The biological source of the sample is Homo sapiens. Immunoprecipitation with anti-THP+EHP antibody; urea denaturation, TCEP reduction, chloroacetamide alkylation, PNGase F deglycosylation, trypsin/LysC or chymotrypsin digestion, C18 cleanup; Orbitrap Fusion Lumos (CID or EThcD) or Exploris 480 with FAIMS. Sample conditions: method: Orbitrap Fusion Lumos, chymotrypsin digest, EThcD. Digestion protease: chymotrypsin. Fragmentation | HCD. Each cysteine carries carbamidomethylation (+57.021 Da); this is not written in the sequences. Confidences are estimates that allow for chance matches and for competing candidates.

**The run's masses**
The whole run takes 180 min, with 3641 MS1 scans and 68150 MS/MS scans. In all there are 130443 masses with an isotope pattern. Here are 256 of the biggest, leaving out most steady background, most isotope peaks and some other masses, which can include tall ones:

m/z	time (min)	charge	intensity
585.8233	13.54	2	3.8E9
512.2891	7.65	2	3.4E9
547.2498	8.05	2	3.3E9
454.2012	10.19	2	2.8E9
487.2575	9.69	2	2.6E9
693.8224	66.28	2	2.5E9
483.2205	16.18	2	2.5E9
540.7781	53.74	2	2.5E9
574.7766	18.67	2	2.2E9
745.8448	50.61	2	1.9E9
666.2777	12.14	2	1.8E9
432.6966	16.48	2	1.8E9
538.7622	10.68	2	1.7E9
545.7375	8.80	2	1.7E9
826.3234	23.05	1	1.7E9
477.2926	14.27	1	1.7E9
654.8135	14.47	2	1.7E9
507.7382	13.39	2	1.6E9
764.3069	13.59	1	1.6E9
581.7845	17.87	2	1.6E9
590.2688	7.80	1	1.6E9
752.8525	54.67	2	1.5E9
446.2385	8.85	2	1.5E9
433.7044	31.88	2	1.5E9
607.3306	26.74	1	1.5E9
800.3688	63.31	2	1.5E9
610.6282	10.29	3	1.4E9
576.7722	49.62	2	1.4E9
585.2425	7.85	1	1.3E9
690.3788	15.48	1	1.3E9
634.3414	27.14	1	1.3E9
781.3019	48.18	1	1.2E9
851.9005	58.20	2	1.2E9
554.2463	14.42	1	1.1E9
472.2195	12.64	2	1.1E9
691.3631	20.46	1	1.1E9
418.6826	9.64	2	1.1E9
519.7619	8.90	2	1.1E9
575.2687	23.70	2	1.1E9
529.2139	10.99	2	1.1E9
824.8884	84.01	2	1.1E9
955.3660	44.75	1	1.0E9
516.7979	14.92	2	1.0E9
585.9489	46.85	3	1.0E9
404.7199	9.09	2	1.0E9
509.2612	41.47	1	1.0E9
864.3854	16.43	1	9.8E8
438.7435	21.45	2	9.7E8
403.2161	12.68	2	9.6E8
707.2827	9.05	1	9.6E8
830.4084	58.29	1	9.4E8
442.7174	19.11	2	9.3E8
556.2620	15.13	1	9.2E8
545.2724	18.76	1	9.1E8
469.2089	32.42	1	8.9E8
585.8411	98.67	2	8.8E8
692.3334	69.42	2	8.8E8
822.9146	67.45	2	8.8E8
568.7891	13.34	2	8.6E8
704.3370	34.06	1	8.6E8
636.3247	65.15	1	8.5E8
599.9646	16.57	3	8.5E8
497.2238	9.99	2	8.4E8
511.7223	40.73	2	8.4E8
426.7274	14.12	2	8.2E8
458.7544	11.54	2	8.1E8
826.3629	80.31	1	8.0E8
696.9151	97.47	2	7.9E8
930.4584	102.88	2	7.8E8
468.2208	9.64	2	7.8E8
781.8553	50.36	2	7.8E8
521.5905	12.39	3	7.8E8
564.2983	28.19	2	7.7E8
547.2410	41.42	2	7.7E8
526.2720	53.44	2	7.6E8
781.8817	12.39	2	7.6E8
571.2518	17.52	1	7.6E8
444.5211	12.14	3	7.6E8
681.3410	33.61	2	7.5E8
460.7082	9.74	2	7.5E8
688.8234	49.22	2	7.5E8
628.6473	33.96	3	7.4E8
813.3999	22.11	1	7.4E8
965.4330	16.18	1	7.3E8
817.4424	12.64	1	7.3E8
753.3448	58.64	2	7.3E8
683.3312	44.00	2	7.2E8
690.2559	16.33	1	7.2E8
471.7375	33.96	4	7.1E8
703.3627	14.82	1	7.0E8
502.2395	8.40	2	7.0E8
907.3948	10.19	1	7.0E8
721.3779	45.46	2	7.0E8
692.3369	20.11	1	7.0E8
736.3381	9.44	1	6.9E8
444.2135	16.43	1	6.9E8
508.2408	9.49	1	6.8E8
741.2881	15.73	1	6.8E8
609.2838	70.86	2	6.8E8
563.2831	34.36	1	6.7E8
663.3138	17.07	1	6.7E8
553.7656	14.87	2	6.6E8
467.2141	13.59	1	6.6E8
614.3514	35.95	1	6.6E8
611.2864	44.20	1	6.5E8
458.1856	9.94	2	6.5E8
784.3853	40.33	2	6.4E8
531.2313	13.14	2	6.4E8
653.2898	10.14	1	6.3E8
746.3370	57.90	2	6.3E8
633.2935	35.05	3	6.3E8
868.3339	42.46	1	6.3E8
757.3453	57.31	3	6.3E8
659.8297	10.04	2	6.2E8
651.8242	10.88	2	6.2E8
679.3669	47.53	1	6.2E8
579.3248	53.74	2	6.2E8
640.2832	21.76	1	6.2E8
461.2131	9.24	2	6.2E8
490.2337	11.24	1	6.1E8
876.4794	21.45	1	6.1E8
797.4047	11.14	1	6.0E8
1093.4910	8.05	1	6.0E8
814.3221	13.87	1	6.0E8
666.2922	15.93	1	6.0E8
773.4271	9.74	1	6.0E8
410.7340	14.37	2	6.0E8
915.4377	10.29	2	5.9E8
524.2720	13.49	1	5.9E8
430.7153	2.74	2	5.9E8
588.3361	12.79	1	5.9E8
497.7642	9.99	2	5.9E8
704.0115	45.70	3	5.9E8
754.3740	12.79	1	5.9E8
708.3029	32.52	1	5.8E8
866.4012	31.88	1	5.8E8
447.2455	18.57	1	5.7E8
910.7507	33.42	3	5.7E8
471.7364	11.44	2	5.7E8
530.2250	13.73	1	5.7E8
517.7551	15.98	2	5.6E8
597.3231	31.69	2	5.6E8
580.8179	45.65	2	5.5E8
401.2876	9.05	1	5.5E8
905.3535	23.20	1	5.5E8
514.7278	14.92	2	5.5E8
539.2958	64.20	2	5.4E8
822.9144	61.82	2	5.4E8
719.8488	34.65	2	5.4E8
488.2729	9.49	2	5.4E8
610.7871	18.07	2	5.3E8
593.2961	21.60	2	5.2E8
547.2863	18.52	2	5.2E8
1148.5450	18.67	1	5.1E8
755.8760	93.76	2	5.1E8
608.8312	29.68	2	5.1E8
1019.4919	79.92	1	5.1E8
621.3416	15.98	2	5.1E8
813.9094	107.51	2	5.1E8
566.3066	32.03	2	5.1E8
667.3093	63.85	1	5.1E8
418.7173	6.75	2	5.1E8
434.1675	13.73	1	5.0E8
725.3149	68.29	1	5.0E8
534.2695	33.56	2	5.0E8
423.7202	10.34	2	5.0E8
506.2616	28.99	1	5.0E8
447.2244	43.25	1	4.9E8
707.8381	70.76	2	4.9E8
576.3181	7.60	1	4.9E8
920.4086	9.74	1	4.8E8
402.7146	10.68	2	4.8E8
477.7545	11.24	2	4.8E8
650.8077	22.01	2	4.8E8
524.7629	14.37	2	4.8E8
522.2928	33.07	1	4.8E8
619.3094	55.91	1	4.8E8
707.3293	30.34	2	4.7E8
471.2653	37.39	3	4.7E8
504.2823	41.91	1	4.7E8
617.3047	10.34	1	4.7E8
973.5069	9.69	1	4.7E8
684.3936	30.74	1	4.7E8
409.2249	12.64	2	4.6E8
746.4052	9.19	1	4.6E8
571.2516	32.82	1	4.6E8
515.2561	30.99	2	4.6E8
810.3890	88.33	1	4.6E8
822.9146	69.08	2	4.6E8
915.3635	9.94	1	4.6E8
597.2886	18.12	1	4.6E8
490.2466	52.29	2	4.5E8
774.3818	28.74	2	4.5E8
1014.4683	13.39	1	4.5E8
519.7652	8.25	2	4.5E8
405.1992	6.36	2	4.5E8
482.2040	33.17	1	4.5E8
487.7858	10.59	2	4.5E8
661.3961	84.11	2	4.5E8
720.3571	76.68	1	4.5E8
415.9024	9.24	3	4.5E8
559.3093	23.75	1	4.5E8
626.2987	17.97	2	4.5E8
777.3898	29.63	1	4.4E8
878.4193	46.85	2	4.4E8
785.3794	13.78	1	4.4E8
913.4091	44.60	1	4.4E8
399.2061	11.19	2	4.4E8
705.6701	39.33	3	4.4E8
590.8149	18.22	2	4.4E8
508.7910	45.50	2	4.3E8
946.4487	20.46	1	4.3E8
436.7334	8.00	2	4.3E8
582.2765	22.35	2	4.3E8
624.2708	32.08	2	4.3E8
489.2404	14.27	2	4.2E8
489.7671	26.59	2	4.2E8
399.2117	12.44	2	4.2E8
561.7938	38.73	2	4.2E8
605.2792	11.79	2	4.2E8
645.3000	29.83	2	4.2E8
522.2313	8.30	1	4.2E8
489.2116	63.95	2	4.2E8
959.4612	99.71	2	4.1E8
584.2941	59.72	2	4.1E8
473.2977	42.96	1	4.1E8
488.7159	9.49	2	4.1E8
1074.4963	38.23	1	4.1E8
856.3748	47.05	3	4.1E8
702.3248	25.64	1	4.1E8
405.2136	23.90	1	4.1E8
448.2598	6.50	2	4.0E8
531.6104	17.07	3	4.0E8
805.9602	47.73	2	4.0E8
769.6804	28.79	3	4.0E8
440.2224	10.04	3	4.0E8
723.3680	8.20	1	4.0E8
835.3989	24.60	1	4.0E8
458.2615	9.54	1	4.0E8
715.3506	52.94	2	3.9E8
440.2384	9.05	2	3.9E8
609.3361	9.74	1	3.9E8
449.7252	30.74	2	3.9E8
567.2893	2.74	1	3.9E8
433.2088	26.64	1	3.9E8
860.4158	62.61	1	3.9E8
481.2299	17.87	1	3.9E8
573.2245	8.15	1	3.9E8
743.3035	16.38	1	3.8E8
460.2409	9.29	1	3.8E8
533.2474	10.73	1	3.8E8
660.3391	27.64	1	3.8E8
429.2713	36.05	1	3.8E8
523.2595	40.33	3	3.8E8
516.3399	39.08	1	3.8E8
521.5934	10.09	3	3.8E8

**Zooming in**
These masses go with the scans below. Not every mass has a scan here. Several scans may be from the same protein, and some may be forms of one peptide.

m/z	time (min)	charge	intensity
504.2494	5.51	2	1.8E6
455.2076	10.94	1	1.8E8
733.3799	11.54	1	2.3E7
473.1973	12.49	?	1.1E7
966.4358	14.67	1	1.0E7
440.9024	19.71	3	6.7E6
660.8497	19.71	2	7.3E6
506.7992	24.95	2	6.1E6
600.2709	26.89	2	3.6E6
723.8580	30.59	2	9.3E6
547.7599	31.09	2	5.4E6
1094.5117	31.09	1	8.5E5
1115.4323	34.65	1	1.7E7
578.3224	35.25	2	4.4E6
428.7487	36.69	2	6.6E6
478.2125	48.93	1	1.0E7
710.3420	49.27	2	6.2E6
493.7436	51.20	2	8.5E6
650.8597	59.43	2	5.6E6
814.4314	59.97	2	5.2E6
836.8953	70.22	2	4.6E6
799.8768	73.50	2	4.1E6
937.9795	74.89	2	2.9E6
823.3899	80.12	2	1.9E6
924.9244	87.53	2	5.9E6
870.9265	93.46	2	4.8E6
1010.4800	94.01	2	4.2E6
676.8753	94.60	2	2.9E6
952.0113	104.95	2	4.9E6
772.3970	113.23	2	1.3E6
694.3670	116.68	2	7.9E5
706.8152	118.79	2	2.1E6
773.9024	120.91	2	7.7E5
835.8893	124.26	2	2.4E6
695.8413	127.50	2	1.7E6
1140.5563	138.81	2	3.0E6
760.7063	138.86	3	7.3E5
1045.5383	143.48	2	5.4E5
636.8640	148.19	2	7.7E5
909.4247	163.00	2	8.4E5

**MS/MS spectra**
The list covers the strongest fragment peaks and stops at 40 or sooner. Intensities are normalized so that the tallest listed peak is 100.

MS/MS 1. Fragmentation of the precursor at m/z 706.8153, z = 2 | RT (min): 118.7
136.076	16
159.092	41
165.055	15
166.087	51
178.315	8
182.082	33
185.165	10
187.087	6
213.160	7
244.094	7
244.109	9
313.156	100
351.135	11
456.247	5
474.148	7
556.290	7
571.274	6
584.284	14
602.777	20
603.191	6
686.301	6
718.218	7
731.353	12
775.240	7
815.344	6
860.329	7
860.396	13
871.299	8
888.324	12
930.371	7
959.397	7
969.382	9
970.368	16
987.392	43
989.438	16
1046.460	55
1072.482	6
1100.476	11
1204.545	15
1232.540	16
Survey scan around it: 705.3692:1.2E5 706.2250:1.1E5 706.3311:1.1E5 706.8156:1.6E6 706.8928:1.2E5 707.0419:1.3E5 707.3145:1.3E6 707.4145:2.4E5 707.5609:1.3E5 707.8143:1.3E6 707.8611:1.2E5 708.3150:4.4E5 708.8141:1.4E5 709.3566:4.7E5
What it could be:
  IVNEDDEDGIFF	99%
Source protein: Protocadherin Fat 4 (FAT4, Q6V0I7)
Explained peaks: 166.087 y(1), 313.156 y(2), 213.160 b(2), 456.247 b(4), 571.274 b(5), 686.301 b(6), 815.344 b(7), 930.371 b(8), 987.392 b(9), 1100.476 b(10), 969.382 b(9)-18, 970.368 b(9)-17, 185.165 a(2), 959.397 a(9), 1072.482 a(10), 244.094 NE internal, 474.148 NEDD internal

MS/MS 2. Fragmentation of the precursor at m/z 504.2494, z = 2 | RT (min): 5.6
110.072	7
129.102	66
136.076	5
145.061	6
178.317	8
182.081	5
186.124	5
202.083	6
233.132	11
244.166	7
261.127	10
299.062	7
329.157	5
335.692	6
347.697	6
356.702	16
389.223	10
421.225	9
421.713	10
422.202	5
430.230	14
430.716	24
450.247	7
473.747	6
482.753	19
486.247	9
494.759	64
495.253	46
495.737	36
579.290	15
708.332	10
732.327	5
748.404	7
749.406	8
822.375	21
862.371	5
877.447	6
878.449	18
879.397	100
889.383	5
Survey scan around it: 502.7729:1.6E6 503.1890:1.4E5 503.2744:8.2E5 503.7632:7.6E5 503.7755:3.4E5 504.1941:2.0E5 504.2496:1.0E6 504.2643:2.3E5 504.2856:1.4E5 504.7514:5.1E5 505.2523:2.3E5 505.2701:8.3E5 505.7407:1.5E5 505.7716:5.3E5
What it could be:
  KGNEERQF	98%
Source protein: Protocadherin Fat 4 (FAT4, Q6V0I7)
Explained peaks: 450.247 y(3), 579.290 y(4), 708.332 y(5), 822.375 y(6), 879.397 y(7), 186.124 b(2), 421.713 b(7)^2+, 862.371 y(7)-17, 495.737 p-17^2+

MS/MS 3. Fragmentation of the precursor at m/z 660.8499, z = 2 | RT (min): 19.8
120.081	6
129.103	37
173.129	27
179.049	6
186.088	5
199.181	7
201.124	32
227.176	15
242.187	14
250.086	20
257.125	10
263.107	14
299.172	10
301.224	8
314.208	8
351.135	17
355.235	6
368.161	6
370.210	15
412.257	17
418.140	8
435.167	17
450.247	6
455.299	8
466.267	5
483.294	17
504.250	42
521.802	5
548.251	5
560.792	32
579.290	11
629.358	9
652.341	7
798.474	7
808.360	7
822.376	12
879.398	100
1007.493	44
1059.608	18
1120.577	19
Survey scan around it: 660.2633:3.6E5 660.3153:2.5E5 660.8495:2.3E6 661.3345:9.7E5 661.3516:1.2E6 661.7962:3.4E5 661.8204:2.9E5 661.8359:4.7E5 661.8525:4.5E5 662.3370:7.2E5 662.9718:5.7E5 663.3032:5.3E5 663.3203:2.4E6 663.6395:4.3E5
Relative to scan 2, this peptide measures about 313.20 Da heavier. Shared peaks include that scan's y(3), y(4), y(6) and y(7).
What it could be:
  SIIKGNEERQF	99%
Source protein: Protocadherin Fat 4 (FAT4, Q6V0I7)
Explained peaks: 450.247 y(3), 579.290 y(4), 822.376 y(6), 879.398 y(7), 1007.493 y(8), 504.250 y(8)^2+, 1120.577 y(9), 560.792 y(9)^2+, 201.124 b(2), 314.208 b(3), 173.129 a(2), 652.341 p-17^2+, 199.181 II-28 internal, 227.176 II internal, 242.187 IK internal, 120.081 imm F

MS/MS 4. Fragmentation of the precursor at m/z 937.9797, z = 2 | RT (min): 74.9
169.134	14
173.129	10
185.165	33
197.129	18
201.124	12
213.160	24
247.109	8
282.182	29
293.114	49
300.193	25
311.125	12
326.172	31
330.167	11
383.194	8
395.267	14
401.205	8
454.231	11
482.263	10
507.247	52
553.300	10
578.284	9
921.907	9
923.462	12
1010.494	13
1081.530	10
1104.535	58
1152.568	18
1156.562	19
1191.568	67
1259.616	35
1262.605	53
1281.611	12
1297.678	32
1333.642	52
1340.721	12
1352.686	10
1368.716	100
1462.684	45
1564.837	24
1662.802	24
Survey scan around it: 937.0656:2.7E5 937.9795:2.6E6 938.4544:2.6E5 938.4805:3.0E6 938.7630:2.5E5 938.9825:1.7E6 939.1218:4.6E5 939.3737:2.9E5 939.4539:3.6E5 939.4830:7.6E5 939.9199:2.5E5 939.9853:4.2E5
What it could be:
  VISIEAASPRGSEAPVEY	99%
Source protein: Protocadherin Fat 4 (FAT4, Q6V0I7)
Explained peaks: 311.125 y(2), 507.247 y(4), 578.284 y(5), 1104.535 y(10), 1191.568 y(11), 1262.605 y(12), 1333.642 y(13), 1462.684 y(14), 1662.802 y(16), 213.160 b(2), 300.193 b(3), 1297.678 b(13), 1368.716 b(14), 1564.837 b(16), 293.114 y(2)-18, 282.182 b(3)-18, 395.267 b(4)-18, 185.165 a(2), 1340.721 a(14), 169.134 PV-28 internal, 173.129 IS-28 internal, 197.129 PV internal, 201.124 IS internal, 326.172 PVE internal, 330.167 SIE internal, 401.205 SIEA internal

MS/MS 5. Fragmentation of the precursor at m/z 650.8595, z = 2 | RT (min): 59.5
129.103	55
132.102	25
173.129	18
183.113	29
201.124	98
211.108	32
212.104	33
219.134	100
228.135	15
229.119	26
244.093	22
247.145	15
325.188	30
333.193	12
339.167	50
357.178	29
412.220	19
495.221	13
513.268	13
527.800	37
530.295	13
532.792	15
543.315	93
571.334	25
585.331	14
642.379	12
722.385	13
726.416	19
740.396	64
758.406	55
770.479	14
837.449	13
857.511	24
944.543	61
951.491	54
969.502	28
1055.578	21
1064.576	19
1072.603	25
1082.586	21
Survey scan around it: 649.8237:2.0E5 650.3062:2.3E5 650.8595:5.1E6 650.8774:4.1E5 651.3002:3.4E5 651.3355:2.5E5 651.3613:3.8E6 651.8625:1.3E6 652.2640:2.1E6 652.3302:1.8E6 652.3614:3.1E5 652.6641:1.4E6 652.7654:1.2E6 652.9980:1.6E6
What it could be:
  EVQSSKVPNLSL	99%
Source protein: Protocadherin Fat 4 (FAT4, Q6V0I7)
Explained peaks: 132.102 y(1), 219.134 y(2), 543.315 y(5), 642.379 y(6), 770.479 y(7), 857.511 y(8), 944.543 y(9), 1072.603 y(10), 229.119 b(2), 357.178 b(3), 758.406 b(7), 969.502 b(9), 1082.586 b(10), 1055.578 y(10)-17, 527.800 y(10)-18^2+, 211.108 b(2)-18, 339.167 b(3)-18, 740.396 b(7)-18, 837.449 b(8)-18, 951.491 b(9)-18, 1064.576 b(10)-18, 532.792 b(10)-18^2+, 201.124 a(2), 212.104 PN internal, 228.135 VQ internal, 325.188 PNL internal, 412.220 PNLS internal

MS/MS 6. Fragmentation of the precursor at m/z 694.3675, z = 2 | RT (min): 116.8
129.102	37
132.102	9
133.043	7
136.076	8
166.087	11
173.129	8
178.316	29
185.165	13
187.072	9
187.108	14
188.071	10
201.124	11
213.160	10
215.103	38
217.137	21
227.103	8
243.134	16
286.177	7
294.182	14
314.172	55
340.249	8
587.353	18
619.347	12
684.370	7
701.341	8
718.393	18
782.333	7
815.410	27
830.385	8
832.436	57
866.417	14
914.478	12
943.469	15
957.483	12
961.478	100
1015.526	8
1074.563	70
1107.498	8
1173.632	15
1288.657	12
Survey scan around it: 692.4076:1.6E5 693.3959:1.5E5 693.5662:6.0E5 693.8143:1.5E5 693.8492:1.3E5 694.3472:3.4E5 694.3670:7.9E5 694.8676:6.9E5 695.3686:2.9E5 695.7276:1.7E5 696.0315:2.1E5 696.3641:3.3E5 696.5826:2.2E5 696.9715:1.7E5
What it could be:
  VDVLENMRIGEL	99%
Source protein: Protocadherin Fat 4 (FAT4, Q6V0I7)
Explained peaks: 132.102 y(1), 587.353 y(5), 718.393 y(6), 832.436 y(7), 961.478 y(8), 1074.563 y(9), 1173.632 y(10), 1288.657 y(11), 215.103 b(2), 314.172 b(3), 957.483 b(8), 243.134 y(2)-18, 815.410 y(7)-17, 943.469 y(8)-18, 187.108 a(2), 286.177 a(3), 185.165 VL-28 internal, 187.072 GE internal, 213.160 VL internal

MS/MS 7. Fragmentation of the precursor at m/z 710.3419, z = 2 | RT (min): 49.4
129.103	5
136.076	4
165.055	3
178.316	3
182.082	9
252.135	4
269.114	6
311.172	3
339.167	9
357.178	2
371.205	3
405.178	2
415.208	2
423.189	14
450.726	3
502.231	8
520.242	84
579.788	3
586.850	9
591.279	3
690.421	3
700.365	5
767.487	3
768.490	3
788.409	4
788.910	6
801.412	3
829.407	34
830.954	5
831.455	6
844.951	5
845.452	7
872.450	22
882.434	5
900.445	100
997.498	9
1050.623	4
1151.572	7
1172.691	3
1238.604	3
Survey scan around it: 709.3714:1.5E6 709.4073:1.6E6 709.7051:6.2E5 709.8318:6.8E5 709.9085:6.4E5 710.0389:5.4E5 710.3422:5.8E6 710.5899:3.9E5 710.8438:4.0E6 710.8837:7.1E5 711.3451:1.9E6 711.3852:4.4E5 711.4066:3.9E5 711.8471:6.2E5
What it could be:
  RVN(+0.98)LSEEAPPGSY	95%
Source protein: Protocadherin Fat 4 (FAT4, Q6V0I7)
Explained peaks: 182.082 y(1), 269.114 y(2), 423.189 y(4), 520.242 y(5), 591.279 y(6), 371.205 b(3), 700.365 b(6), 829.407 b(7), 415.208 b(7)^2+, 900.445 b(8), 450.726 b(8)^2+, 997.498 b(9), 1151.572 b(11), 1238.604 b(12), 405.178 y(4)-18, 502.231 y(5)-18, 882.434 b(8)-18, 801.412 a(7), 872.450 a(8), 252.135 PPG internal, 339.167 PPGS internal, 136.076 imm Y

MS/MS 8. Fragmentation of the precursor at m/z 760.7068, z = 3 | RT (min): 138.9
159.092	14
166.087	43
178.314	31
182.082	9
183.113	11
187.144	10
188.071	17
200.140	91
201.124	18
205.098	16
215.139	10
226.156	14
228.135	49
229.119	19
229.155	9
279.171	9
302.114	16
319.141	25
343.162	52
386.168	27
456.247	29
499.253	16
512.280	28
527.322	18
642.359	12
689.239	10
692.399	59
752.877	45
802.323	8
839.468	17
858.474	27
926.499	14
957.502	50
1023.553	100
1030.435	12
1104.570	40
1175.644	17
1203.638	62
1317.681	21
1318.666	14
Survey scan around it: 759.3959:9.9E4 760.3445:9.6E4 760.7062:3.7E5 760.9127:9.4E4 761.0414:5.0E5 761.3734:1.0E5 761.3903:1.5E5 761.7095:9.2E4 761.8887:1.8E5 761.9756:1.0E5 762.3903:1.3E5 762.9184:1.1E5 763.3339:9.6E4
What it could be:
  NIDILDENDNTPSFPKSTLF	90%
Source protein: Protocadherin Fat 4 (FAT4, Q6V0I7)
Explained peaks: 166.087 y(1), 279.171 y(2), 692.399 y(6), 839.468 y(7), 926.499 y(8), 1023.553 y(9), 512.280 y(9)^2+, 228.135 b(2), 343.162 b(3), 456.247 b(4), 200.140 a(2), 187.144 TL-28 internal, 201.124 ID-28 internal, 215.139 TL internal, 226.156 PK internal, 229.119 ID internal, 527.322 PKSTL internal

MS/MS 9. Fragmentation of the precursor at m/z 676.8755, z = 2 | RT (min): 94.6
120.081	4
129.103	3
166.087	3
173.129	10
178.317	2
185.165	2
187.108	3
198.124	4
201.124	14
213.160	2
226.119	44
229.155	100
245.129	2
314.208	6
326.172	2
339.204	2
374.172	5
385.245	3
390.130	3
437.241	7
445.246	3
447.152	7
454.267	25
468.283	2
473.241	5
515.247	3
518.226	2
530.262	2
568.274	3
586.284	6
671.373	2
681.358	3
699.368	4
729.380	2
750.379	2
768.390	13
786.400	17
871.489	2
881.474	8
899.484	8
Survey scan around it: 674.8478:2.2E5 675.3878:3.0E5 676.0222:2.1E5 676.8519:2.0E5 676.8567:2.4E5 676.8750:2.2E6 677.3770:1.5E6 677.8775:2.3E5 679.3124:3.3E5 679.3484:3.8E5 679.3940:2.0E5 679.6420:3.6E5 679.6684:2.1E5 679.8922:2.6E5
What it could be:
  TVIATDQGIPQPL	99%
Source protein: Protocadherin Fat 4 (FAT4, Q6V0I7)
Explained peaks: 229.155 y(2), 454.267 y(4), 201.124 b(2), 314.208 b(3), 385.245 b(4), 729.380 b(7), 786.400 b(8), 899.484 b(9), 339.204 y(3)-18, 437.241 y(4)-17, 468.283 b(5)-18, 768.390 b(8)-18, 881.474 b(9)-18, 173.129 a(2), 871.489 a(9), 185.165 VI-28 internal, 198.124 PQ-28 internal, 213.160 VI internal, 226.119 PQ internal

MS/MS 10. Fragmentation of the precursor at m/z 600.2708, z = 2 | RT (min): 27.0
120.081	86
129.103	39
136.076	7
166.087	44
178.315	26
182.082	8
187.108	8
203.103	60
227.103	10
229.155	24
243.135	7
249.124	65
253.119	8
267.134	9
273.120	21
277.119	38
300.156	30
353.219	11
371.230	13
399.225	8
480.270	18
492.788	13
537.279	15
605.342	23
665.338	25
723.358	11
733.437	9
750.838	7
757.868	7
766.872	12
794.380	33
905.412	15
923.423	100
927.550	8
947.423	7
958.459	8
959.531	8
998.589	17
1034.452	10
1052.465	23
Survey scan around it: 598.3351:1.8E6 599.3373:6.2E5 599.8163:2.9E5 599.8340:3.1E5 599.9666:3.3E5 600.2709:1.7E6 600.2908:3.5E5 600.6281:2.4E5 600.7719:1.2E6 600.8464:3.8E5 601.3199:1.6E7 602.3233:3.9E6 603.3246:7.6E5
What it could be:
  FEEEQRAGSF	99%
Source protein: Protocadherin Fat 4 (FAT4, Q6V0I7)
Explained peaks: 166.087 y(1), 253.119 y(2), 537.279 y(5), 665.338 y(6), 794.380 y(7), 923.423 y(8), 1052.465 y(9), 277.119 b(2), 947.423 b(8), 1034.452 b(9), 905.412 y(8)-18, 249.124 a(2), 120.081 imm F

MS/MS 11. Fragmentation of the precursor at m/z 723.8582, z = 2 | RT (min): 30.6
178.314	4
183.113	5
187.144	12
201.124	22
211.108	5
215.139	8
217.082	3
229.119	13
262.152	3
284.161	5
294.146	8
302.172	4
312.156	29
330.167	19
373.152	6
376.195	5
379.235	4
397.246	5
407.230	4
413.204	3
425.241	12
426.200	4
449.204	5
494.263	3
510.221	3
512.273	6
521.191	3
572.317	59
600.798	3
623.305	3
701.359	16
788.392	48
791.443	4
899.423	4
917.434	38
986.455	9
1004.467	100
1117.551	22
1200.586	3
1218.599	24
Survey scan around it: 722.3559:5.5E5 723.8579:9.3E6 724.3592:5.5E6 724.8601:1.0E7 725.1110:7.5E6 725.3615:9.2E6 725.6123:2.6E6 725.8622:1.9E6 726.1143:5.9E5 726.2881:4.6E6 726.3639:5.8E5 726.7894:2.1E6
What it could be:
  EVTLSESEPVNSR	99%
Source protein: Protocadherin Fat 4 (FAT4, Q6V0I7)
Explained peaks: 262.152 y(2), 376.195 y(3), 572.317 y(5), 701.359 y(6), 788.392 y(7), 917.434 y(8), 1004.467 y(9), 1117.551 y(10), 1218.599 y(11), 229.119 b(2), 330.167 b(3), 899.423 y(8)-18, 986.455 y(9)-18, 1200.586 y(11)-18, 600.798 y(11)-18^2+, 211.108 b(2)-18, 312.156 b(3)-18, 425.241 b(4)-18, 512.273 b(5)-18, 201.124 a(2), 302.172 a(3), 187.144 TL-28 internal, 215.139 TL internal, 217.082 SE internal, 413.204 SEPV internal

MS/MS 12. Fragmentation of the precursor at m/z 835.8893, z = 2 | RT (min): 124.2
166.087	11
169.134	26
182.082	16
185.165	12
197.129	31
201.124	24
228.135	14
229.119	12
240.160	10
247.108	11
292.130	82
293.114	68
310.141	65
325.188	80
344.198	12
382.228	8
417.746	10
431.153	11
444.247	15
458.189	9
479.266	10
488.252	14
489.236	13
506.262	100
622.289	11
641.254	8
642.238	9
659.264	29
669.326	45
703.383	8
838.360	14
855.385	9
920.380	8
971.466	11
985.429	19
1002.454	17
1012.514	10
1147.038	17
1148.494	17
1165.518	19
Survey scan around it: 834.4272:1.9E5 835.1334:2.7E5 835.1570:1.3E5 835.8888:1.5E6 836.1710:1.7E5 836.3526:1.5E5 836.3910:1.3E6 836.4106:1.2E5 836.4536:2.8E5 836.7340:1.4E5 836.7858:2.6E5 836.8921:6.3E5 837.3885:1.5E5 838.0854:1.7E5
What it could be:
  DINDNSPVFYPVQY	99%
Source protein: Protocadherin Fat 4 (FAT4, Q6V0I7)
Explained peaks: 182.082 y(1), 310.141 y(2), 506.262 y(4), 669.326 y(5), 1012.514 y(8), 229.119 b(2), 458.189 b(4), 659.264 b(6), 855.385 b(8), 1002.454 b(9), 1165.518 b(10), 292.130 y(2)-18, 293.114 y(2)-17, 488.252 y(4)-18, 489.236 y(4)-17, 641.254 b(6)-18, 642.238 b(6)-17, 838.360 b(8)-17, 985.429 b(9)-17, 1148.494 b(10)-17, 201.124 a(2), 169.134 PV-28 internal, 197.129 PV internal, 228.135 IN internal, 325.188 PVQ internal, 344.198 PVF internal, 431.153 NDNS internal, 703.383 PVFYPV internal

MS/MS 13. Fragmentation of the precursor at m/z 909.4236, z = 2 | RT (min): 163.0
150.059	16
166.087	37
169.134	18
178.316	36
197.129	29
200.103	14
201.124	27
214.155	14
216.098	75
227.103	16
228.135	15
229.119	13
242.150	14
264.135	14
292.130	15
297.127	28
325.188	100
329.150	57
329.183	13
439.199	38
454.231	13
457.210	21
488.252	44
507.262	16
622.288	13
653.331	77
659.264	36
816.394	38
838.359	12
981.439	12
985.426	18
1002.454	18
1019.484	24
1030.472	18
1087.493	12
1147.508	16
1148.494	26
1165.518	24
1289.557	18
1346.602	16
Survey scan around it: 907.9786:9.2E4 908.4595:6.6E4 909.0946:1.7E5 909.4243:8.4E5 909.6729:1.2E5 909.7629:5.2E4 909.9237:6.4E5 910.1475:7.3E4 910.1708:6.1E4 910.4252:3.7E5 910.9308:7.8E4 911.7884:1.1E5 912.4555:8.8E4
Compared with scan 12, the neutral mass is about 147.07 Da heavier. The peaks in common include that scan's b(2), b(6), b(9) and b(10). Shifted by that mass: that scan's y(1) to 329.150 (y(2) here), y(2) to 457.210 (y(3) here), y(4) to 653.331 (y(5) here), y(5) to 816.394 (y(6) here).
What it could be:
  DINDNSPVFYPVQYF	99%
Source protein: Protocadherin Fat 4 (FAT4, Q6V0I7)
Explained peaks: 166.087 y(1), 329.150 y(2), 457.210 y(3), 653.331 y(5), 816.394 y(6), 229.119 b(2), 659.264 b(6), 1002.454 b(9), 1165.518 b(10), 439.199 y(3)-18, 838.359 b(8)-17, 985.426 b(9)-17, 1147.508 b(10)-18, 1148.494 b(10)-17, 201.124 a(2), 325.188 PVQ internal, 488.252 YPVQ internal, 507.262 PVFY internal

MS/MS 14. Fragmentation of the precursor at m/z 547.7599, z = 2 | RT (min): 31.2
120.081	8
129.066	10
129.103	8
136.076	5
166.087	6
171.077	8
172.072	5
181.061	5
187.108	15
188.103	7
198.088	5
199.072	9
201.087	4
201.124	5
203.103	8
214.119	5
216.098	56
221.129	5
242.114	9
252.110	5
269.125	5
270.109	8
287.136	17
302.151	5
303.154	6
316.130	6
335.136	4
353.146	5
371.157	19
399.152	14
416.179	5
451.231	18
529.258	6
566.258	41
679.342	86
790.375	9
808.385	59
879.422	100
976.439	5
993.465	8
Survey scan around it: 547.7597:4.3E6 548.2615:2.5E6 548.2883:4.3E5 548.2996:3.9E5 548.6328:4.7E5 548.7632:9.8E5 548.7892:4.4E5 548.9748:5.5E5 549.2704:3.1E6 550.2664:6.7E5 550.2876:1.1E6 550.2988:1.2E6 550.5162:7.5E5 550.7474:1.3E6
What it could be:
  TNAEIDREF	99%
Source protein: Protocadherin Fat 4 (FAT4, Q6V0I7)
Explained peaks: 166.087 y(1), 451.231 y(3), 566.258 y(4), 679.342 y(5), 808.385 y(6), 879.422 y(7), 993.465 y(8), 216.098 b(2), 287.136 b(3), 416.179 b(4), 529.258 b(5), 790.375 y(6)-18, 976.439 y(8)-17, 198.088 b(2)-18, 199.072 b(2)-17, 269.125 b(3)-18, 270.109 b(3)-17, 399.152 b(4)-17, 188.103 a(2), 201.087 AE internal, 120.081 imm F

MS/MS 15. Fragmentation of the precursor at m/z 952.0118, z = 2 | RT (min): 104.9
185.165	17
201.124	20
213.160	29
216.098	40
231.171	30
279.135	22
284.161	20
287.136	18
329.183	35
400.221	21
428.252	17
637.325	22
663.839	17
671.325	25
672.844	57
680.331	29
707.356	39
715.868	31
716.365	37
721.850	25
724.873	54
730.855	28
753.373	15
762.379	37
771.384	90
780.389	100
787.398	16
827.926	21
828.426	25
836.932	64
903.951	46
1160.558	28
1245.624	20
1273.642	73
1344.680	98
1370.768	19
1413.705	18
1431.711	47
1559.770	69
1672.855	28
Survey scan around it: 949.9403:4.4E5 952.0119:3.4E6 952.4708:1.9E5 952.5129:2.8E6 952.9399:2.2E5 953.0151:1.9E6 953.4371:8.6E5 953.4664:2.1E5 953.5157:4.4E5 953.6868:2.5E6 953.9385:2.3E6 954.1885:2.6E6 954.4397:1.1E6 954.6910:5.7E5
What it could be:
  VTTGSSGGLDRELASQIVL	90%
Source protein: Protocadherin Fat 4 (FAT4, Q6V0I7)
Explained peaks: 231.171 y(2), 1370.768 y(13), 201.124 b(2), 1160.558 b(12), 1273.642 b(13), 637.325 b(13)^2+, 1344.680 b(14), 672.844 b(14)^2+, 1431.711 b(15), 716.365 b(15)^2+, 1559.770 b(16), 780.389 b(16)^2+, 1672.855 b(17), 836.932 b(17)^2+, 213.160 y(2)-18, 284.161 b(3)-18, 663.839 b(14)-18^2+, 1413.705 b(15)-18, 707.356 b(15)-18^2+, 771.384 b(16)-18^2+, 827.926 b(17)-18^2+, 828.426 b(17)-17^2+, 216.098 SQ internal, 287.136 ASQ internal, 329.183 SQI internal, 400.221 LASQ internal, 428.252 SQIV internal

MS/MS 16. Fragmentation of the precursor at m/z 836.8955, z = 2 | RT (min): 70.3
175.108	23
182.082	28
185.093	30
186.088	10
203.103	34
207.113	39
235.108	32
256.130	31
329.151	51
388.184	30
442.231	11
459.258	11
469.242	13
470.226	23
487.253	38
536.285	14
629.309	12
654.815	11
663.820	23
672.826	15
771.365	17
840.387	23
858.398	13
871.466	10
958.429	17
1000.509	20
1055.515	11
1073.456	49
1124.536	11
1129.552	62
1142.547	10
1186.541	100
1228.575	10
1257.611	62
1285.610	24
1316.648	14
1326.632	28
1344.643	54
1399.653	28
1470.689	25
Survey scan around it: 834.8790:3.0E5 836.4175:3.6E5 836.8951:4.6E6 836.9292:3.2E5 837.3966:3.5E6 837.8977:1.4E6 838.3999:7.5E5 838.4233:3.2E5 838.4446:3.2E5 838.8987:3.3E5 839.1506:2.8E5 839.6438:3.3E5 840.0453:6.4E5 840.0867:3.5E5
What it could be:
  TTANVIDREEQSFY	99%
Source protein: Protocadherin Fat 4 (FAT4, Q6V0I7)
Explained peaks: 182.082 y(1), 329.151 y(2), 958.429 y(7), 1073.456 y(8), 1186.541 y(9), 1285.610 y(10), 1399.653 y(11), 1470.689 y(12), 203.103 b(2), 388.184 b(4), 487.253 b(5), 871.466 b(8), 1000.509 b(9), 1129.552 b(10), 1257.611 b(11), 629.309 b(11)^2+, 1344.643 b(12), 672.826 b(12)^2+, 185.093 b(2)-18, 256.130 b(3)-18, 469.242 b(5)-18, 470.226 b(5)-17, 1326.632 b(12)-18, 663.820 b(12)-18^2+, 175.108 a(2), 459.258 a(5), 1316.648 a(12), 186.088 AN internal, 207.113 SF-28 internal, 235.108 SF internal, 442.231 NVID internal

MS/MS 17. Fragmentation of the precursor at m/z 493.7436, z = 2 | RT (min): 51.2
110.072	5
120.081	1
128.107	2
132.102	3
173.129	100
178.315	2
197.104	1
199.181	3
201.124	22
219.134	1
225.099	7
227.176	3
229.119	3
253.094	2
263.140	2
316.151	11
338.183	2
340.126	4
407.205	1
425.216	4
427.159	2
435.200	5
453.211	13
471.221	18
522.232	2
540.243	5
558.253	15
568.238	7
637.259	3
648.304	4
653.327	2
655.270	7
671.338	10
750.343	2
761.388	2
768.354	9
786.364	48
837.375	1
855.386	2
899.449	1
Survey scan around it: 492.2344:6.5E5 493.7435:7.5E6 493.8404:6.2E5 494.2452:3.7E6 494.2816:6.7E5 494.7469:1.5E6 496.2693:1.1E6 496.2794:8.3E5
What it could be:
  SDHLSDLIS	90%
Explained peaks: 219.134 y(2), 899.449 y(8), 340.126 b(3), 453.211 b(4), 540.243 b(5), 655.270 b(6), 768.354 b(7), 201.124 y(2)-18, 435.200 b(4)-18, 522.232 b(5)-18, 637.259 b(6)-18, 750.343 b(7)-18, 425.216 a(4), 316.151 LSD internal, 338.183 HLS internal, 110.072 imm H

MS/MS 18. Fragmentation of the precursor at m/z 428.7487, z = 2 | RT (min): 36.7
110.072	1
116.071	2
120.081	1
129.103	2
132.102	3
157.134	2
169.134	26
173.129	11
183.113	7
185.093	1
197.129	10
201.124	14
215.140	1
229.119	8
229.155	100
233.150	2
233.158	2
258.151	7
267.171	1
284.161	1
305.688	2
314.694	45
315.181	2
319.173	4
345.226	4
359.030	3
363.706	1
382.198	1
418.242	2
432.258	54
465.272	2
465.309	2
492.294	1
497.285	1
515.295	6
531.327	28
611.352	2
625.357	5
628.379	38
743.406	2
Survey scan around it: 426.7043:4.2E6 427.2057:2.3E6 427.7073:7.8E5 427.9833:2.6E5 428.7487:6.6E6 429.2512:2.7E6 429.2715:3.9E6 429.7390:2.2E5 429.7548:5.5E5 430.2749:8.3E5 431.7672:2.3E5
What it could be:
  LDPVSGRL	99%
Source protein: Protocadherin Fat 4 (FAT4, Q6V0I7)
Explained peaks: 132.102 y(1), 345.226 y(3), 432.258 y(4), 531.327 y(5), 628.379 y(6), 314.694 y(6)^2+, 743.406 y(7), 229.119 b(2), 611.352 y(6)-17, 305.688 y(6)-18^2+, 201.124 a(2), 169.134 PV-28 internal, 197.129 PV internal, 284.161 PVS internal, 497.285 PVSGR internal

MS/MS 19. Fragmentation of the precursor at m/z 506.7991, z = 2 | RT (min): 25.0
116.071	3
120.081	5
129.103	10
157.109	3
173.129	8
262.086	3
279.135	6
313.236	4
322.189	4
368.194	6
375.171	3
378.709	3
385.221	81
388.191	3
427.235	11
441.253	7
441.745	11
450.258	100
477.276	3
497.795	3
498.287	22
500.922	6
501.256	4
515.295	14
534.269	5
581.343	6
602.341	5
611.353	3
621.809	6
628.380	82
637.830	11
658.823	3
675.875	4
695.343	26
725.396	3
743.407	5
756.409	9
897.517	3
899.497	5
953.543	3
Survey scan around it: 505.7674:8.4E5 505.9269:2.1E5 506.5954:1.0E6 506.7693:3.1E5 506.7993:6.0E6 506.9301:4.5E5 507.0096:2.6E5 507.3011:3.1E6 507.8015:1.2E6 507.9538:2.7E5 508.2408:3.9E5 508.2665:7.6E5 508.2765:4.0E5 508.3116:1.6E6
Compared with scan 18, this peptide measures about 156.10 Da heavier. Recurring here: scan 18's y(6) and y(7). Shifted by that mass: scan 18's b(2) to 385.221 (b(3) here).
What it could be:
  RLDPVSGRL	99%
Source protein: Protocadherin Fat 4 (FAT4, Q6V0I7)
Explained peaks: 628.380 y(6), 743.407 y(7), 385.221 b(3), 581.343 b(5), 725.396 b(7), 441.253 b(8)^2+, 611.353 y(6)-17, 368.194 b(3)-17, 497.795 p-18^2+, 498.287 p-17^2+

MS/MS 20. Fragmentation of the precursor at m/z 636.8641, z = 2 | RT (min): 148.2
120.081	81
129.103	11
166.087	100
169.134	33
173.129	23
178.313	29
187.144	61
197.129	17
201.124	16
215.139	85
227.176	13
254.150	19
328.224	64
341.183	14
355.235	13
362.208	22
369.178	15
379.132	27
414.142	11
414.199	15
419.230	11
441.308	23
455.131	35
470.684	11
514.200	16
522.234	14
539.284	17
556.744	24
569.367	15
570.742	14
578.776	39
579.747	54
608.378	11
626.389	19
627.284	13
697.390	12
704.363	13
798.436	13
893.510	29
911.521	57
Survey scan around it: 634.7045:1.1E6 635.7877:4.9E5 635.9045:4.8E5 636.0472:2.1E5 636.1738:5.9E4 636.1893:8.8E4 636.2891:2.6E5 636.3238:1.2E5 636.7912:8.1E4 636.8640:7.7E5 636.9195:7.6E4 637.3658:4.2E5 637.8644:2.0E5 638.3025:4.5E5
What it could be:
  TIILQGLDGPVF	99%
Source protein: Protocadherin Fat 4 (FAT4, Q6V0I7)
Explained peaks: 166.087 y(1), 362.208 y(3), 419.230 y(4), 704.363 y(7), 215.139 b(2), 328.224 b(3), 441.308 b(4), 569.367 b(5), 626.389 b(6), 911.521 b(9), 197.129 b(2)-18, 608.378 b(6)-18, 893.510 b(9)-18, 187.144 a(2), 227.176 II internal, 254.150 GPV internal, 355.235 ILQ internal, 369.178 DGPV internal, 414.199 QGLD internal, 120.081 imm F

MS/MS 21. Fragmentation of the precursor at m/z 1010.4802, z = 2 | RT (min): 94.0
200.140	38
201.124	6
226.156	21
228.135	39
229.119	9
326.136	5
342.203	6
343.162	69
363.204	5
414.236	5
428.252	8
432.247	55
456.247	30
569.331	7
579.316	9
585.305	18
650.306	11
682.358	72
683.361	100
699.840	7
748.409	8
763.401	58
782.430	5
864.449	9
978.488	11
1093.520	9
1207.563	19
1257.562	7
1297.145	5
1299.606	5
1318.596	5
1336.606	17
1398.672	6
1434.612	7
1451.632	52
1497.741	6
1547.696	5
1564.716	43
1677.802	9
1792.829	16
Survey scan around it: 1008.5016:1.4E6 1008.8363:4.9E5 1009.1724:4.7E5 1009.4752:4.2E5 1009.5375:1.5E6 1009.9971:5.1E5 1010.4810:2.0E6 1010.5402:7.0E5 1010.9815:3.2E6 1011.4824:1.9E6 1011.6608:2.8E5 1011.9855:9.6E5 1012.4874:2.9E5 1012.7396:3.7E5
Compared with scan 8, this peptide measures about 260.15 Da lighter. Shared peaks include that scan's b(2), b(3) and b(4). Shifted by that mass: scan 8's y(6) to 432.247 (y(4) here), y(7) to 579.316 (y(5) here), y(9) to 763.401 (y(7) here).
What it could be:
  NIDILDENDNTPSFPKST	99%
Source protein: Protocadherin Fat 4 (FAT4, Q6V0I7)
Explained peaks: 432.247 y(4), 579.316 y(5), 763.401 y(7), 864.449 y(8), 978.488 y(9), 1093.520 y(10), 1207.563 y(11), 1336.606 y(12), 1451.632 y(13), 1564.716 y(14), 1677.802 y(15), 1792.829 y(16), 228.135 b(2), 343.162 b(3), 456.247 b(4), 569.331 b(5), 1257.562 b(11), 414.236 y(4)-18, 1318.596 y(12)-18, 1434.612 y(13)-17, 1547.696 y(14)-17, 326.136 b(3)-17, 200.140 a(2), 428.252 a(4), 201.124 ID-28 internal, 226.156 PK internal, 229.119 ID internal, 342.203 IDI internal

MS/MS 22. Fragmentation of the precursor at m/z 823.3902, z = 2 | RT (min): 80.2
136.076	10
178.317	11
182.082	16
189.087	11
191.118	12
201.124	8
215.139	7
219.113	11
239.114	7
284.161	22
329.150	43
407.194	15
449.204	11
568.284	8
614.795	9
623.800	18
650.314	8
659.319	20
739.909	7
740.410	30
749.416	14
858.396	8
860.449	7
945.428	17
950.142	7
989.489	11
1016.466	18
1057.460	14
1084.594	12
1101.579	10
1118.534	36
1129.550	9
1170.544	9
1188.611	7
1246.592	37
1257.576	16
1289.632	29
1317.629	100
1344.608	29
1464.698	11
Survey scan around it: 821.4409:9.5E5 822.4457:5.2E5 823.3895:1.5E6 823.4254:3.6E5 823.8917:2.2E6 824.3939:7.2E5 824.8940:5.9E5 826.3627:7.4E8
What it could be:
  STISSLDREEQAFY	99%
Source protein: Protocadherin Fat 4 (FAT4, Q6V0I7)
Explained peaks: 182.082 y(1), 329.150 y(2), 1057.460 y(8), 1170.544 y(9), 1257.576 y(10), 1344.608 y(11), 189.087 b(2), 860.449 b(8), 989.489 b(9), 1118.534 b(10), 1246.592 b(11), 623.800 b(11)^2+, 1317.629 b(12), 659.319 b(12)^2+, 1464.698 b(13), 284.161 b(3)-18, 614.795 b(11)-18^2+, 650.314 b(12)-18^2+, 1289.632 a(12), 191.118 AF-28 internal, 201.124 IS internal, 215.139 TI internal, 219.113 AF internal, 136.076 imm Y

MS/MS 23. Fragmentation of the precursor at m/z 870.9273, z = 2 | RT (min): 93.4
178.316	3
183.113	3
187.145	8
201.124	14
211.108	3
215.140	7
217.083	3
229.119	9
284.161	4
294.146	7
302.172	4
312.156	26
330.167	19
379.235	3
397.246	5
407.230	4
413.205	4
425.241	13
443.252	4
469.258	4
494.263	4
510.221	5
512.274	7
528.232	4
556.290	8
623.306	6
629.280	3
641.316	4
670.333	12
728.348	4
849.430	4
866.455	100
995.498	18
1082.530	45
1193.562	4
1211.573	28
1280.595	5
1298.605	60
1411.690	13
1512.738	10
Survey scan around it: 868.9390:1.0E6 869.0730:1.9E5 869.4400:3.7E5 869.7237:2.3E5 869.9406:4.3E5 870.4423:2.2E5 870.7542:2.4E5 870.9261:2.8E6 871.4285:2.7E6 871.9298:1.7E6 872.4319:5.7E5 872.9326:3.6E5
Against scan 11, the neutral mass is about 294.14 Da heavier. Shared peaks include scan 11's b(2) and b(3). Moved by the same mass: that scan's y(2) to 556.290 (y(4) here), y(3) to 670.333 (y(5) here), y(5) to 866.455 (y(7) here), y(6) to 995.498 (y(8) here), y(7) to 1082.530 (y(9) here).
What it could be:
  EVTLSESEPVNSRFF	99%
Source protein: Protocadherin Fat 4 (FAT4, Q6V0I7)
Explained peaks: 469.258 y(3), 556.290 y(4), 670.333 y(5), 866.455 y(7), 995.498 y(8), 1082.530 y(9), 1211.573 y(10), 1298.605 y(11), 1411.690 y(12), 1512.738 y(13), 229.119 b(2), 330.167 b(3), 443.252 b(4), 849.430 y(7)-17, 1193.562 y(10)-18, 1280.595 y(11)-18, 211.108 b(2)-18, 312.156 b(3)-18, 425.241 b(4)-18, 512.274 b(5)-18, 641.316 b(6)-18, 728.348 b(7)-18, 201.124 a(2), 302.172 a(3), 187.145 TL-28 internal, 215.140 TL internal, 217.083 SE internal, 413.205 SEPV internal

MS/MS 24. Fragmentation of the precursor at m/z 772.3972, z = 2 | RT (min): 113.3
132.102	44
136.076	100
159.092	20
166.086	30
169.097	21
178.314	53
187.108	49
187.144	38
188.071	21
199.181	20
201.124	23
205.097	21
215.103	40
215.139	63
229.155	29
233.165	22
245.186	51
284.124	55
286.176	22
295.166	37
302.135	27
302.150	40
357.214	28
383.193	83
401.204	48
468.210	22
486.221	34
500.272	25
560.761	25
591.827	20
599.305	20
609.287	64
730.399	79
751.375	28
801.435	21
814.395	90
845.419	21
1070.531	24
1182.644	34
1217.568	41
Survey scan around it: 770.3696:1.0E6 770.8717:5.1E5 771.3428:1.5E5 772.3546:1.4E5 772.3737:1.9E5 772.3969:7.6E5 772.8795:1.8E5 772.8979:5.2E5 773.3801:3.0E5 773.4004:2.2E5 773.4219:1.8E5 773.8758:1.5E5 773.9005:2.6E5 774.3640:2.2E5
What it could be:
  DVSVVENAPTGTELL	99%
Source protein: Protocadherin Fat 4 (FAT4, Q6V0I7)
Explained peaks: 132.102 y(1), 245.186 y(2), 730.399 y(7), 801.435 y(8), 215.103 b(2), 302.135 b(3), 401.204 b(4), 500.272 b(5), 814.395 b(8), 284.124 b(3)-18, 383.193 b(4)-18, 187.108 a(2), 286.176 VSV internal, 486.221 PTGTE internal, 599.305 PTGTEL internal

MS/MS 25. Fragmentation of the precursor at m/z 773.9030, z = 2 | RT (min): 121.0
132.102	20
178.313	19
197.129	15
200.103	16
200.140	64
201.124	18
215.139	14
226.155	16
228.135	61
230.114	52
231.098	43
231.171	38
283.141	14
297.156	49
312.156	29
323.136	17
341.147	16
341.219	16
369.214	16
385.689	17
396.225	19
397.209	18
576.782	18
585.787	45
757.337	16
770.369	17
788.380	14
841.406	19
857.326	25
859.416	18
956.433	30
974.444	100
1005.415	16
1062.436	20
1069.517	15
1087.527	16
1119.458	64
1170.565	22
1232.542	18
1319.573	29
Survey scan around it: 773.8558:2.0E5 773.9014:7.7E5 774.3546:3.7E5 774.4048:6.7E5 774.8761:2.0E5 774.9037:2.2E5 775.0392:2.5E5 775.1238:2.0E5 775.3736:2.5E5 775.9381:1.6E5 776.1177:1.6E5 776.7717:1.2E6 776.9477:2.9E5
What it could be:
  QATISESAAN(+0.98)LTQVL	99%
Source protein: Protocadherin Fat 4 (FAT4, Q6V0I7)
Explained peaks: 132.102 y(1), 231.171 y(2), 200.103 b(2), 788.380 b(8), 859.416 b(9), 974.444 b(10), 1087.527 b(11), 341.219 y(3)-18, 283.141 b(3)-18, 396.225 b(4)-18, 397.209 b(4)-17, 770.369 b(8)-18, 841.406 b(9)-18, 956.433 b(10)-18, 1069.517 b(11)-18, 1170.565 b(12)-18, 230.114 SAA internal

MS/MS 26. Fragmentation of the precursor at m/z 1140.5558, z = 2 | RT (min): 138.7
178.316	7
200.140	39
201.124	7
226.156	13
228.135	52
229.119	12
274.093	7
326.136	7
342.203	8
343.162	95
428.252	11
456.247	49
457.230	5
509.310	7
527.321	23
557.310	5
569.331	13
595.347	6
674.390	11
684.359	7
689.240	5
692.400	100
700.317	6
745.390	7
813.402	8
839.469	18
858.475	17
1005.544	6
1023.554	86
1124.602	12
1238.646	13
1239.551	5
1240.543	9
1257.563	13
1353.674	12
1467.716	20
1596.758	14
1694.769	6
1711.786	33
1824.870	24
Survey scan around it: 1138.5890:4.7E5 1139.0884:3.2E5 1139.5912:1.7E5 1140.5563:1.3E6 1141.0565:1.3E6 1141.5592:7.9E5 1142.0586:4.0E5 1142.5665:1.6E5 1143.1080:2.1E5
The same neutral mass as scan 8, at another charge and at about the same time. Recurring here: scan 8's b(2), b(3), b(4), y(6), y(7) and y(9).
What it could be:
  NIDILDENDNTPSFPKSTLF	99%
Source protein: Protocadherin Fat 4 (FAT4, Q6V0I7)
Explained peaks: 595.347 y(5), 692.400 y(6), 839.469 y(7), 1023.554 y(9), 1124.602 y(10), 1238.646 y(11), 1353.674 y(12), 1467.716 y(13), 1596.758 y(14), 1711.786 y(15), 1824.870 y(16), 228.135 b(2), 343.162 b(3), 456.247 b(4), 569.331 b(5), 684.359 b(6), 813.402 b(7), 1257.563 b(11), 674.390 y(6)-18, 1005.544 y(9)-18, 1694.769 y(15)-17, 326.136 b(3)-17, 1239.551 b(11)-18, 1240.543 b(11)-17, 200.140 a(2), 428.252 a(4), 201.124 ID-28 internal, 226.156 PK internal, 229.119 ID internal, 342.203 IDI internal, 457.230 DILD internal, 527.321 PKSTL internal, 557.310 PSFPK internal

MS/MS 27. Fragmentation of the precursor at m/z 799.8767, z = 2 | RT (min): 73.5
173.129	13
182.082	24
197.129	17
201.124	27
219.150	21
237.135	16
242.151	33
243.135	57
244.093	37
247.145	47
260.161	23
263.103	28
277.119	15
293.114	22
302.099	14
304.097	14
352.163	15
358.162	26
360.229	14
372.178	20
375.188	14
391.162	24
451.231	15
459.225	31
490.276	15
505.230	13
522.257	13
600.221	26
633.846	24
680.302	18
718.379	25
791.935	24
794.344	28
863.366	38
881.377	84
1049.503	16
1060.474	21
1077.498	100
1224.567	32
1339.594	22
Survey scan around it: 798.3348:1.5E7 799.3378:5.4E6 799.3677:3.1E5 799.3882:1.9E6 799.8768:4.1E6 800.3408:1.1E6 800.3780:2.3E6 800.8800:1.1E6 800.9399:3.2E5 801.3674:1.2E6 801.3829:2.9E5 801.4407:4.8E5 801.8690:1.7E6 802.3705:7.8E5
What it could be:
  VHDVNDNSPVFDQL	99%
Source protein: Protocadherin Fat 4 (FAT4, Q6V0I7)
Explained peaks: 260.161 y(2), 375.188 y(3), 522.257 y(4), 718.379 y(6), 237.135 b(2), 352.163 b(3), 451.231 b(4), 680.302 b(6), 794.344 b(7), 881.377 b(8), 1077.498 b(10), 1224.567 b(11), 1339.594 b(12), 242.151 y(2)-18, 243.135 y(2)-17, 358.162 y(3)-17, 505.230 y(4)-17, 863.366 b(8)-18, 1060.474 b(10)-17, 1049.503 a(10), 197.129 PV internal, 219.150 VF-28 internal, 244.093 DQ internal, 247.145 VF internal, 263.103 FD internal, 391.162 FDQ internal, 459.225 PVFD internal

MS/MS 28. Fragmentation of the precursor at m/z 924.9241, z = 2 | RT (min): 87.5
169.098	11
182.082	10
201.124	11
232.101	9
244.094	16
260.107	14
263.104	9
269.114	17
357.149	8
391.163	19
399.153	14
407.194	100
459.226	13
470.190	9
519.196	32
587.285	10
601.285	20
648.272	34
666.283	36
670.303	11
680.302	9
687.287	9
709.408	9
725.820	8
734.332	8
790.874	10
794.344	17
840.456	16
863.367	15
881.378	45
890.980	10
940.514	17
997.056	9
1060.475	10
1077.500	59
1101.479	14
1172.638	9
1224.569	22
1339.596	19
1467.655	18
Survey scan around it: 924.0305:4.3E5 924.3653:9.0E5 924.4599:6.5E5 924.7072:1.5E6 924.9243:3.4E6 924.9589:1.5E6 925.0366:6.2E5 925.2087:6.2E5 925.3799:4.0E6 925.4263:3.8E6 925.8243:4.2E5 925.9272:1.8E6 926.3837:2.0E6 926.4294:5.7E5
Compared with scan 27, this peptide measures about 250.09 Da heavier. Recurring here: scan 27's b(6), b(7), b(8), b(10), b(11) and b(12).
What it could be:
  VHDVNDNSPVFDQLSY	99%
Source protein: Protocadherin Fat 4 (FAT4, Q6V0I7)
Explained peaks: 182.082 y(1), 269.114 y(2), 680.302 b(6), 794.344 b(7), 881.378 b(8), 1077.500 b(10), 1224.569 b(11), 1339.596 b(12), 670.303 b(12)^2+, 1467.655 b(13), 734.332 b(13)^2+, 790.874 b(14)^2+, 863.367 b(8)-18, 1060.475 b(10)-17, 725.820 b(13)-17^2+, 391.163 FDQ internal, 459.226 PVFD internal, 587.285 PVFDQ internal

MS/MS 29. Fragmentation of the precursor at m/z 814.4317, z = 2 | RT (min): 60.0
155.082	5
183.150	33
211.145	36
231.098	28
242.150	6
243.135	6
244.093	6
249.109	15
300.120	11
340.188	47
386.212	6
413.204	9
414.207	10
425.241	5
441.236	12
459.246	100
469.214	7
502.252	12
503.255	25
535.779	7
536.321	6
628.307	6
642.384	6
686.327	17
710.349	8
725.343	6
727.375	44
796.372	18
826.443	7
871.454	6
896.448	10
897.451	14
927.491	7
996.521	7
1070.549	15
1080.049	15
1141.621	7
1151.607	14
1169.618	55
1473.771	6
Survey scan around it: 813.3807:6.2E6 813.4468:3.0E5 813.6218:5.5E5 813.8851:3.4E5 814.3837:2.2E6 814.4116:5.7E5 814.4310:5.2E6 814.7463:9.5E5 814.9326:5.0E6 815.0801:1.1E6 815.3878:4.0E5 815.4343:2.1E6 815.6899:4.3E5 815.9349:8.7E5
What it could be:
  ELTVKANDQAVPIET	90%
Source protein: Protocadherin Fat 4 (FAT4, Q6V0I7)
Explained peaks: 249.109 y(2), 459.246 y(4), 243.135 b(2), 642.384 b(6), 871.454 b(8), 1070.549 b(10), 535.779 b(10)^2+, 1169.618 b(11), 231.098 y(2)-18, 441.236 y(4)-18, 425.241 b(4)-18, 1151.607 b(11)-18, 1141.621 a(11), 183.150 PI-28 internal, 211.145 PI internal, 244.093 DQ internal, 340.188 PIE internal

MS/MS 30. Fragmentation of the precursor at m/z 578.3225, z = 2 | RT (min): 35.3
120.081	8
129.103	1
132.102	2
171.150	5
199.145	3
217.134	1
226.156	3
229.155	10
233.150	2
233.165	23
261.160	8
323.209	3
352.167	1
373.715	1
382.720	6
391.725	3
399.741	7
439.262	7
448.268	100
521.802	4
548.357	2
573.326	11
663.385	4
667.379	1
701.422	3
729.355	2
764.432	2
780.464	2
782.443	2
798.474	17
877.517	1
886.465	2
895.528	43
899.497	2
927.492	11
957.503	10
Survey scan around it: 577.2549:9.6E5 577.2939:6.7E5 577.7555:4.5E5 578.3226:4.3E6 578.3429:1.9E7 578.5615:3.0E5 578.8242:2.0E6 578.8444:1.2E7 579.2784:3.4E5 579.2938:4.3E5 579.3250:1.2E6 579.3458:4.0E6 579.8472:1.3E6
What it could be:
  PPKPKDTLM(+15.99)I	80%
Explained peaks: 132.102 y(1), 323.209 b(3), 548.357 b(5), 663.385 b(6), 764.432 b(7), 382.720 b(7)^2+, 877.517 b(8), 439.262 b(8)^2+, 373.715 b(7)-18^2+

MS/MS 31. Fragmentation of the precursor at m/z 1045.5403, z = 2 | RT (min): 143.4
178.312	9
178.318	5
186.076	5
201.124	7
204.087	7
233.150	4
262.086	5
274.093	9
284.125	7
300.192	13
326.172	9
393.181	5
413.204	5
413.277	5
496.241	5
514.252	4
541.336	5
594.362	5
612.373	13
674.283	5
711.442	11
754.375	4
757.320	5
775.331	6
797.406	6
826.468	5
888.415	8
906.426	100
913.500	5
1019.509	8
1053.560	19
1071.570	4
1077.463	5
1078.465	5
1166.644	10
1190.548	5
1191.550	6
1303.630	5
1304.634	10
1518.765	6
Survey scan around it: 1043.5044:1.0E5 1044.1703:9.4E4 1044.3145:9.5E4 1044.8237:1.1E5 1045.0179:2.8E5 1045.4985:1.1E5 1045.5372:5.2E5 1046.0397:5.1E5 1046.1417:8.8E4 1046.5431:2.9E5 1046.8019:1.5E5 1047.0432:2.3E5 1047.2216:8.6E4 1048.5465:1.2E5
What it could be:
  SLVIQAVDSGTIPLN(+0.98)STCTL	90%
Source protein: Protocadherin Fat 4 (FAT4, Q6V0I7)
Explained peaks: 233.150 y(2), 393.181 y(3), 906.426 y(8), 1019.509 y(9), 201.124 b(2), 300.192 b(3), 413.277 b(4), 541.336 b(5), 612.373 b(6), 711.442 b(7), 826.468 b(8), 913.500 b(9), 1071.570 b(11), 888.415 y(8)-18, 594.362 b(6)-18, 1053.560 b(11)-18, 1166.644 b(12)-18, 262.086 TC internal, 326.172 PLN(+0.98) internal, 413.204 PLN(+0.98)S internal, 514.252 PLN(+0.98)ST internal, 674.283 PLN(+0.98)STC internal

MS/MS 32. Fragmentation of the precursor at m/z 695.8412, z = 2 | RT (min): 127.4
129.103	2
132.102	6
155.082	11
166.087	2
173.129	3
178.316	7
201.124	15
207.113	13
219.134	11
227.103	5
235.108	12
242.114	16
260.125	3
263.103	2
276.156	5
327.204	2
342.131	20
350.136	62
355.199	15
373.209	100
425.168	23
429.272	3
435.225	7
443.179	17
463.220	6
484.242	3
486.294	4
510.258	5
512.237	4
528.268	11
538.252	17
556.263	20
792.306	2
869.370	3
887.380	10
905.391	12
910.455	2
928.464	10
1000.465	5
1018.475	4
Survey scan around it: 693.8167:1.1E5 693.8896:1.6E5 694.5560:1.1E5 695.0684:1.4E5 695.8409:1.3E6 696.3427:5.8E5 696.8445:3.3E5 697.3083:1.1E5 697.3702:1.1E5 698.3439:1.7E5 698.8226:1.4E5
What it could be:
  SFDIPEDTIPGSL	99%
Source protein: Protocadherin Fat 4 (FAT4, Q6V0I7)
Explained peaks: 132.102 y(1), 219.134 y(2), 276.156 y(3), 373.209 y(4), 486.294 y(5), 928.464 y(9), 235.108 b(2), 350.136 b(3), 463.220 b(4), 905.391 b(8), 1018.475 b(9), 201.124 y(2)-18, 355.199 y(4)-18, 910.455 y(9)-18, 887.380 b(8)-18, 1000.465 b(9)-18, 207.113 a(2), 435.225 a(4), 155.082 PG internal, 227.103 PE internal, 242.114 PGS internal, 263.103 FD internal, 342.131 PED internal, 443.179 PEDT internal, 556.263 PEDTI internal

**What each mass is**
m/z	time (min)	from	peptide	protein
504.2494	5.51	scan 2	KGNEERQF	FAT4
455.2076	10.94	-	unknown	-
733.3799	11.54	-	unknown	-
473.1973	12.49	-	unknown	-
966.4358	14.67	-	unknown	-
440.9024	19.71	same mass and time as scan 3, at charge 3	SIIKGNEERQF	FAT4
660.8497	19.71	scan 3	SIIKGNEERQF	FAT4
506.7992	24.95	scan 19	RLDPVSGRL	FAT4
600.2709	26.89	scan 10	FEEEQRAGSF	FAT4
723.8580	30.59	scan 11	EVTLSESEPVNSR	FAT4
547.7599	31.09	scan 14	TNAEIDREF	FAT4
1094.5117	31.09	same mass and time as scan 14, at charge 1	TNAEIDREF	FAT4
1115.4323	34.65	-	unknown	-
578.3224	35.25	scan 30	PPKPKDTLM(+15.99)I (uncertain)	-
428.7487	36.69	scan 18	LDPVSGRL	FAT4
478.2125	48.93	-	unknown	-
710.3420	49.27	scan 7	RVN(+0.98)LSEEAPPGSY	FAT4
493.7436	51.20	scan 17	SDHLSDLIS	-
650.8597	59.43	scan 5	EVQSSKVPNLSL	FAT4
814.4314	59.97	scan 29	ELTVKANDQAVPIET	FAT4
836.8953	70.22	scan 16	TTANVIDREEQSFY	FAT4
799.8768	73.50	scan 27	VHDVNDNSPVFDQL	FAT4
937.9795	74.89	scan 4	VISIEAASPRGSEAPVEY	FAT4
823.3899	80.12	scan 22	STISSLDREEQAFY	FAT4
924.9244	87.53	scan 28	VHDVNDNSPVFDQLSY	FAT4
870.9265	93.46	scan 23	EVTLSESEPVNSRFF	FAT4
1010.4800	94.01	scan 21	NIDILDENDNTPSFPKST	FAT4
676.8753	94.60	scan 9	TVIATDQGIPQPL	FAT4
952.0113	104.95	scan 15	VTTGSSGGLDRELASQIVL	FAT4
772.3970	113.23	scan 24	DVSVVENAPTGTELL	FAT4
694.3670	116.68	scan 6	VDVLENMRIGEL	FAT4
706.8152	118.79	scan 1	IVNEDDEDGIFF	FAT4
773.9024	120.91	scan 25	QATISESAAN(+0.98)LTQVL	FAT4
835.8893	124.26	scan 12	DINDNSPVFYPVQY	FAT4
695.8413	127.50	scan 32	SFDIPEDTIPGSL	FAT4
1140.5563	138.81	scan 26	NIDILDENDNTPSFPKSTLF	FAT4
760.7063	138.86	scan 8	NIDILDENDNTPSFPKSTLF	FAT4
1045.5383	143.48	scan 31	SLVIQAVDSGTIPLN(+0.98)STCTL	FAT4
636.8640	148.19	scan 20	TIILQGLDGPVF	FAT4
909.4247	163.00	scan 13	DINDNSPVFYPVQYF	FAT4

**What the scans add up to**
- Scans 1, 2, 3, 4, 5, 6, 7, 8, 9, 10, 11, 12, 13, 14, 15, 16, 18, 19, 20, 21, 22, 23, 24, 25, 26, 27, 28, 29, 31 and 32: 29 peptides of Protocadherin Fat 4 (FAT4, Q6V0I7). These scans cover residues 408-419, 481-493, 532-550, 589-603, 633-655, 681-695, 849-862, 986-1016, 1109-1118, 1178-1190, 1216-1230, 1248-1258, 1282-1333, 1480-1488, 1493-1507, 1618-1629, 1648-1665, 1847-1859 and 1879-1890 of its 4981 residues.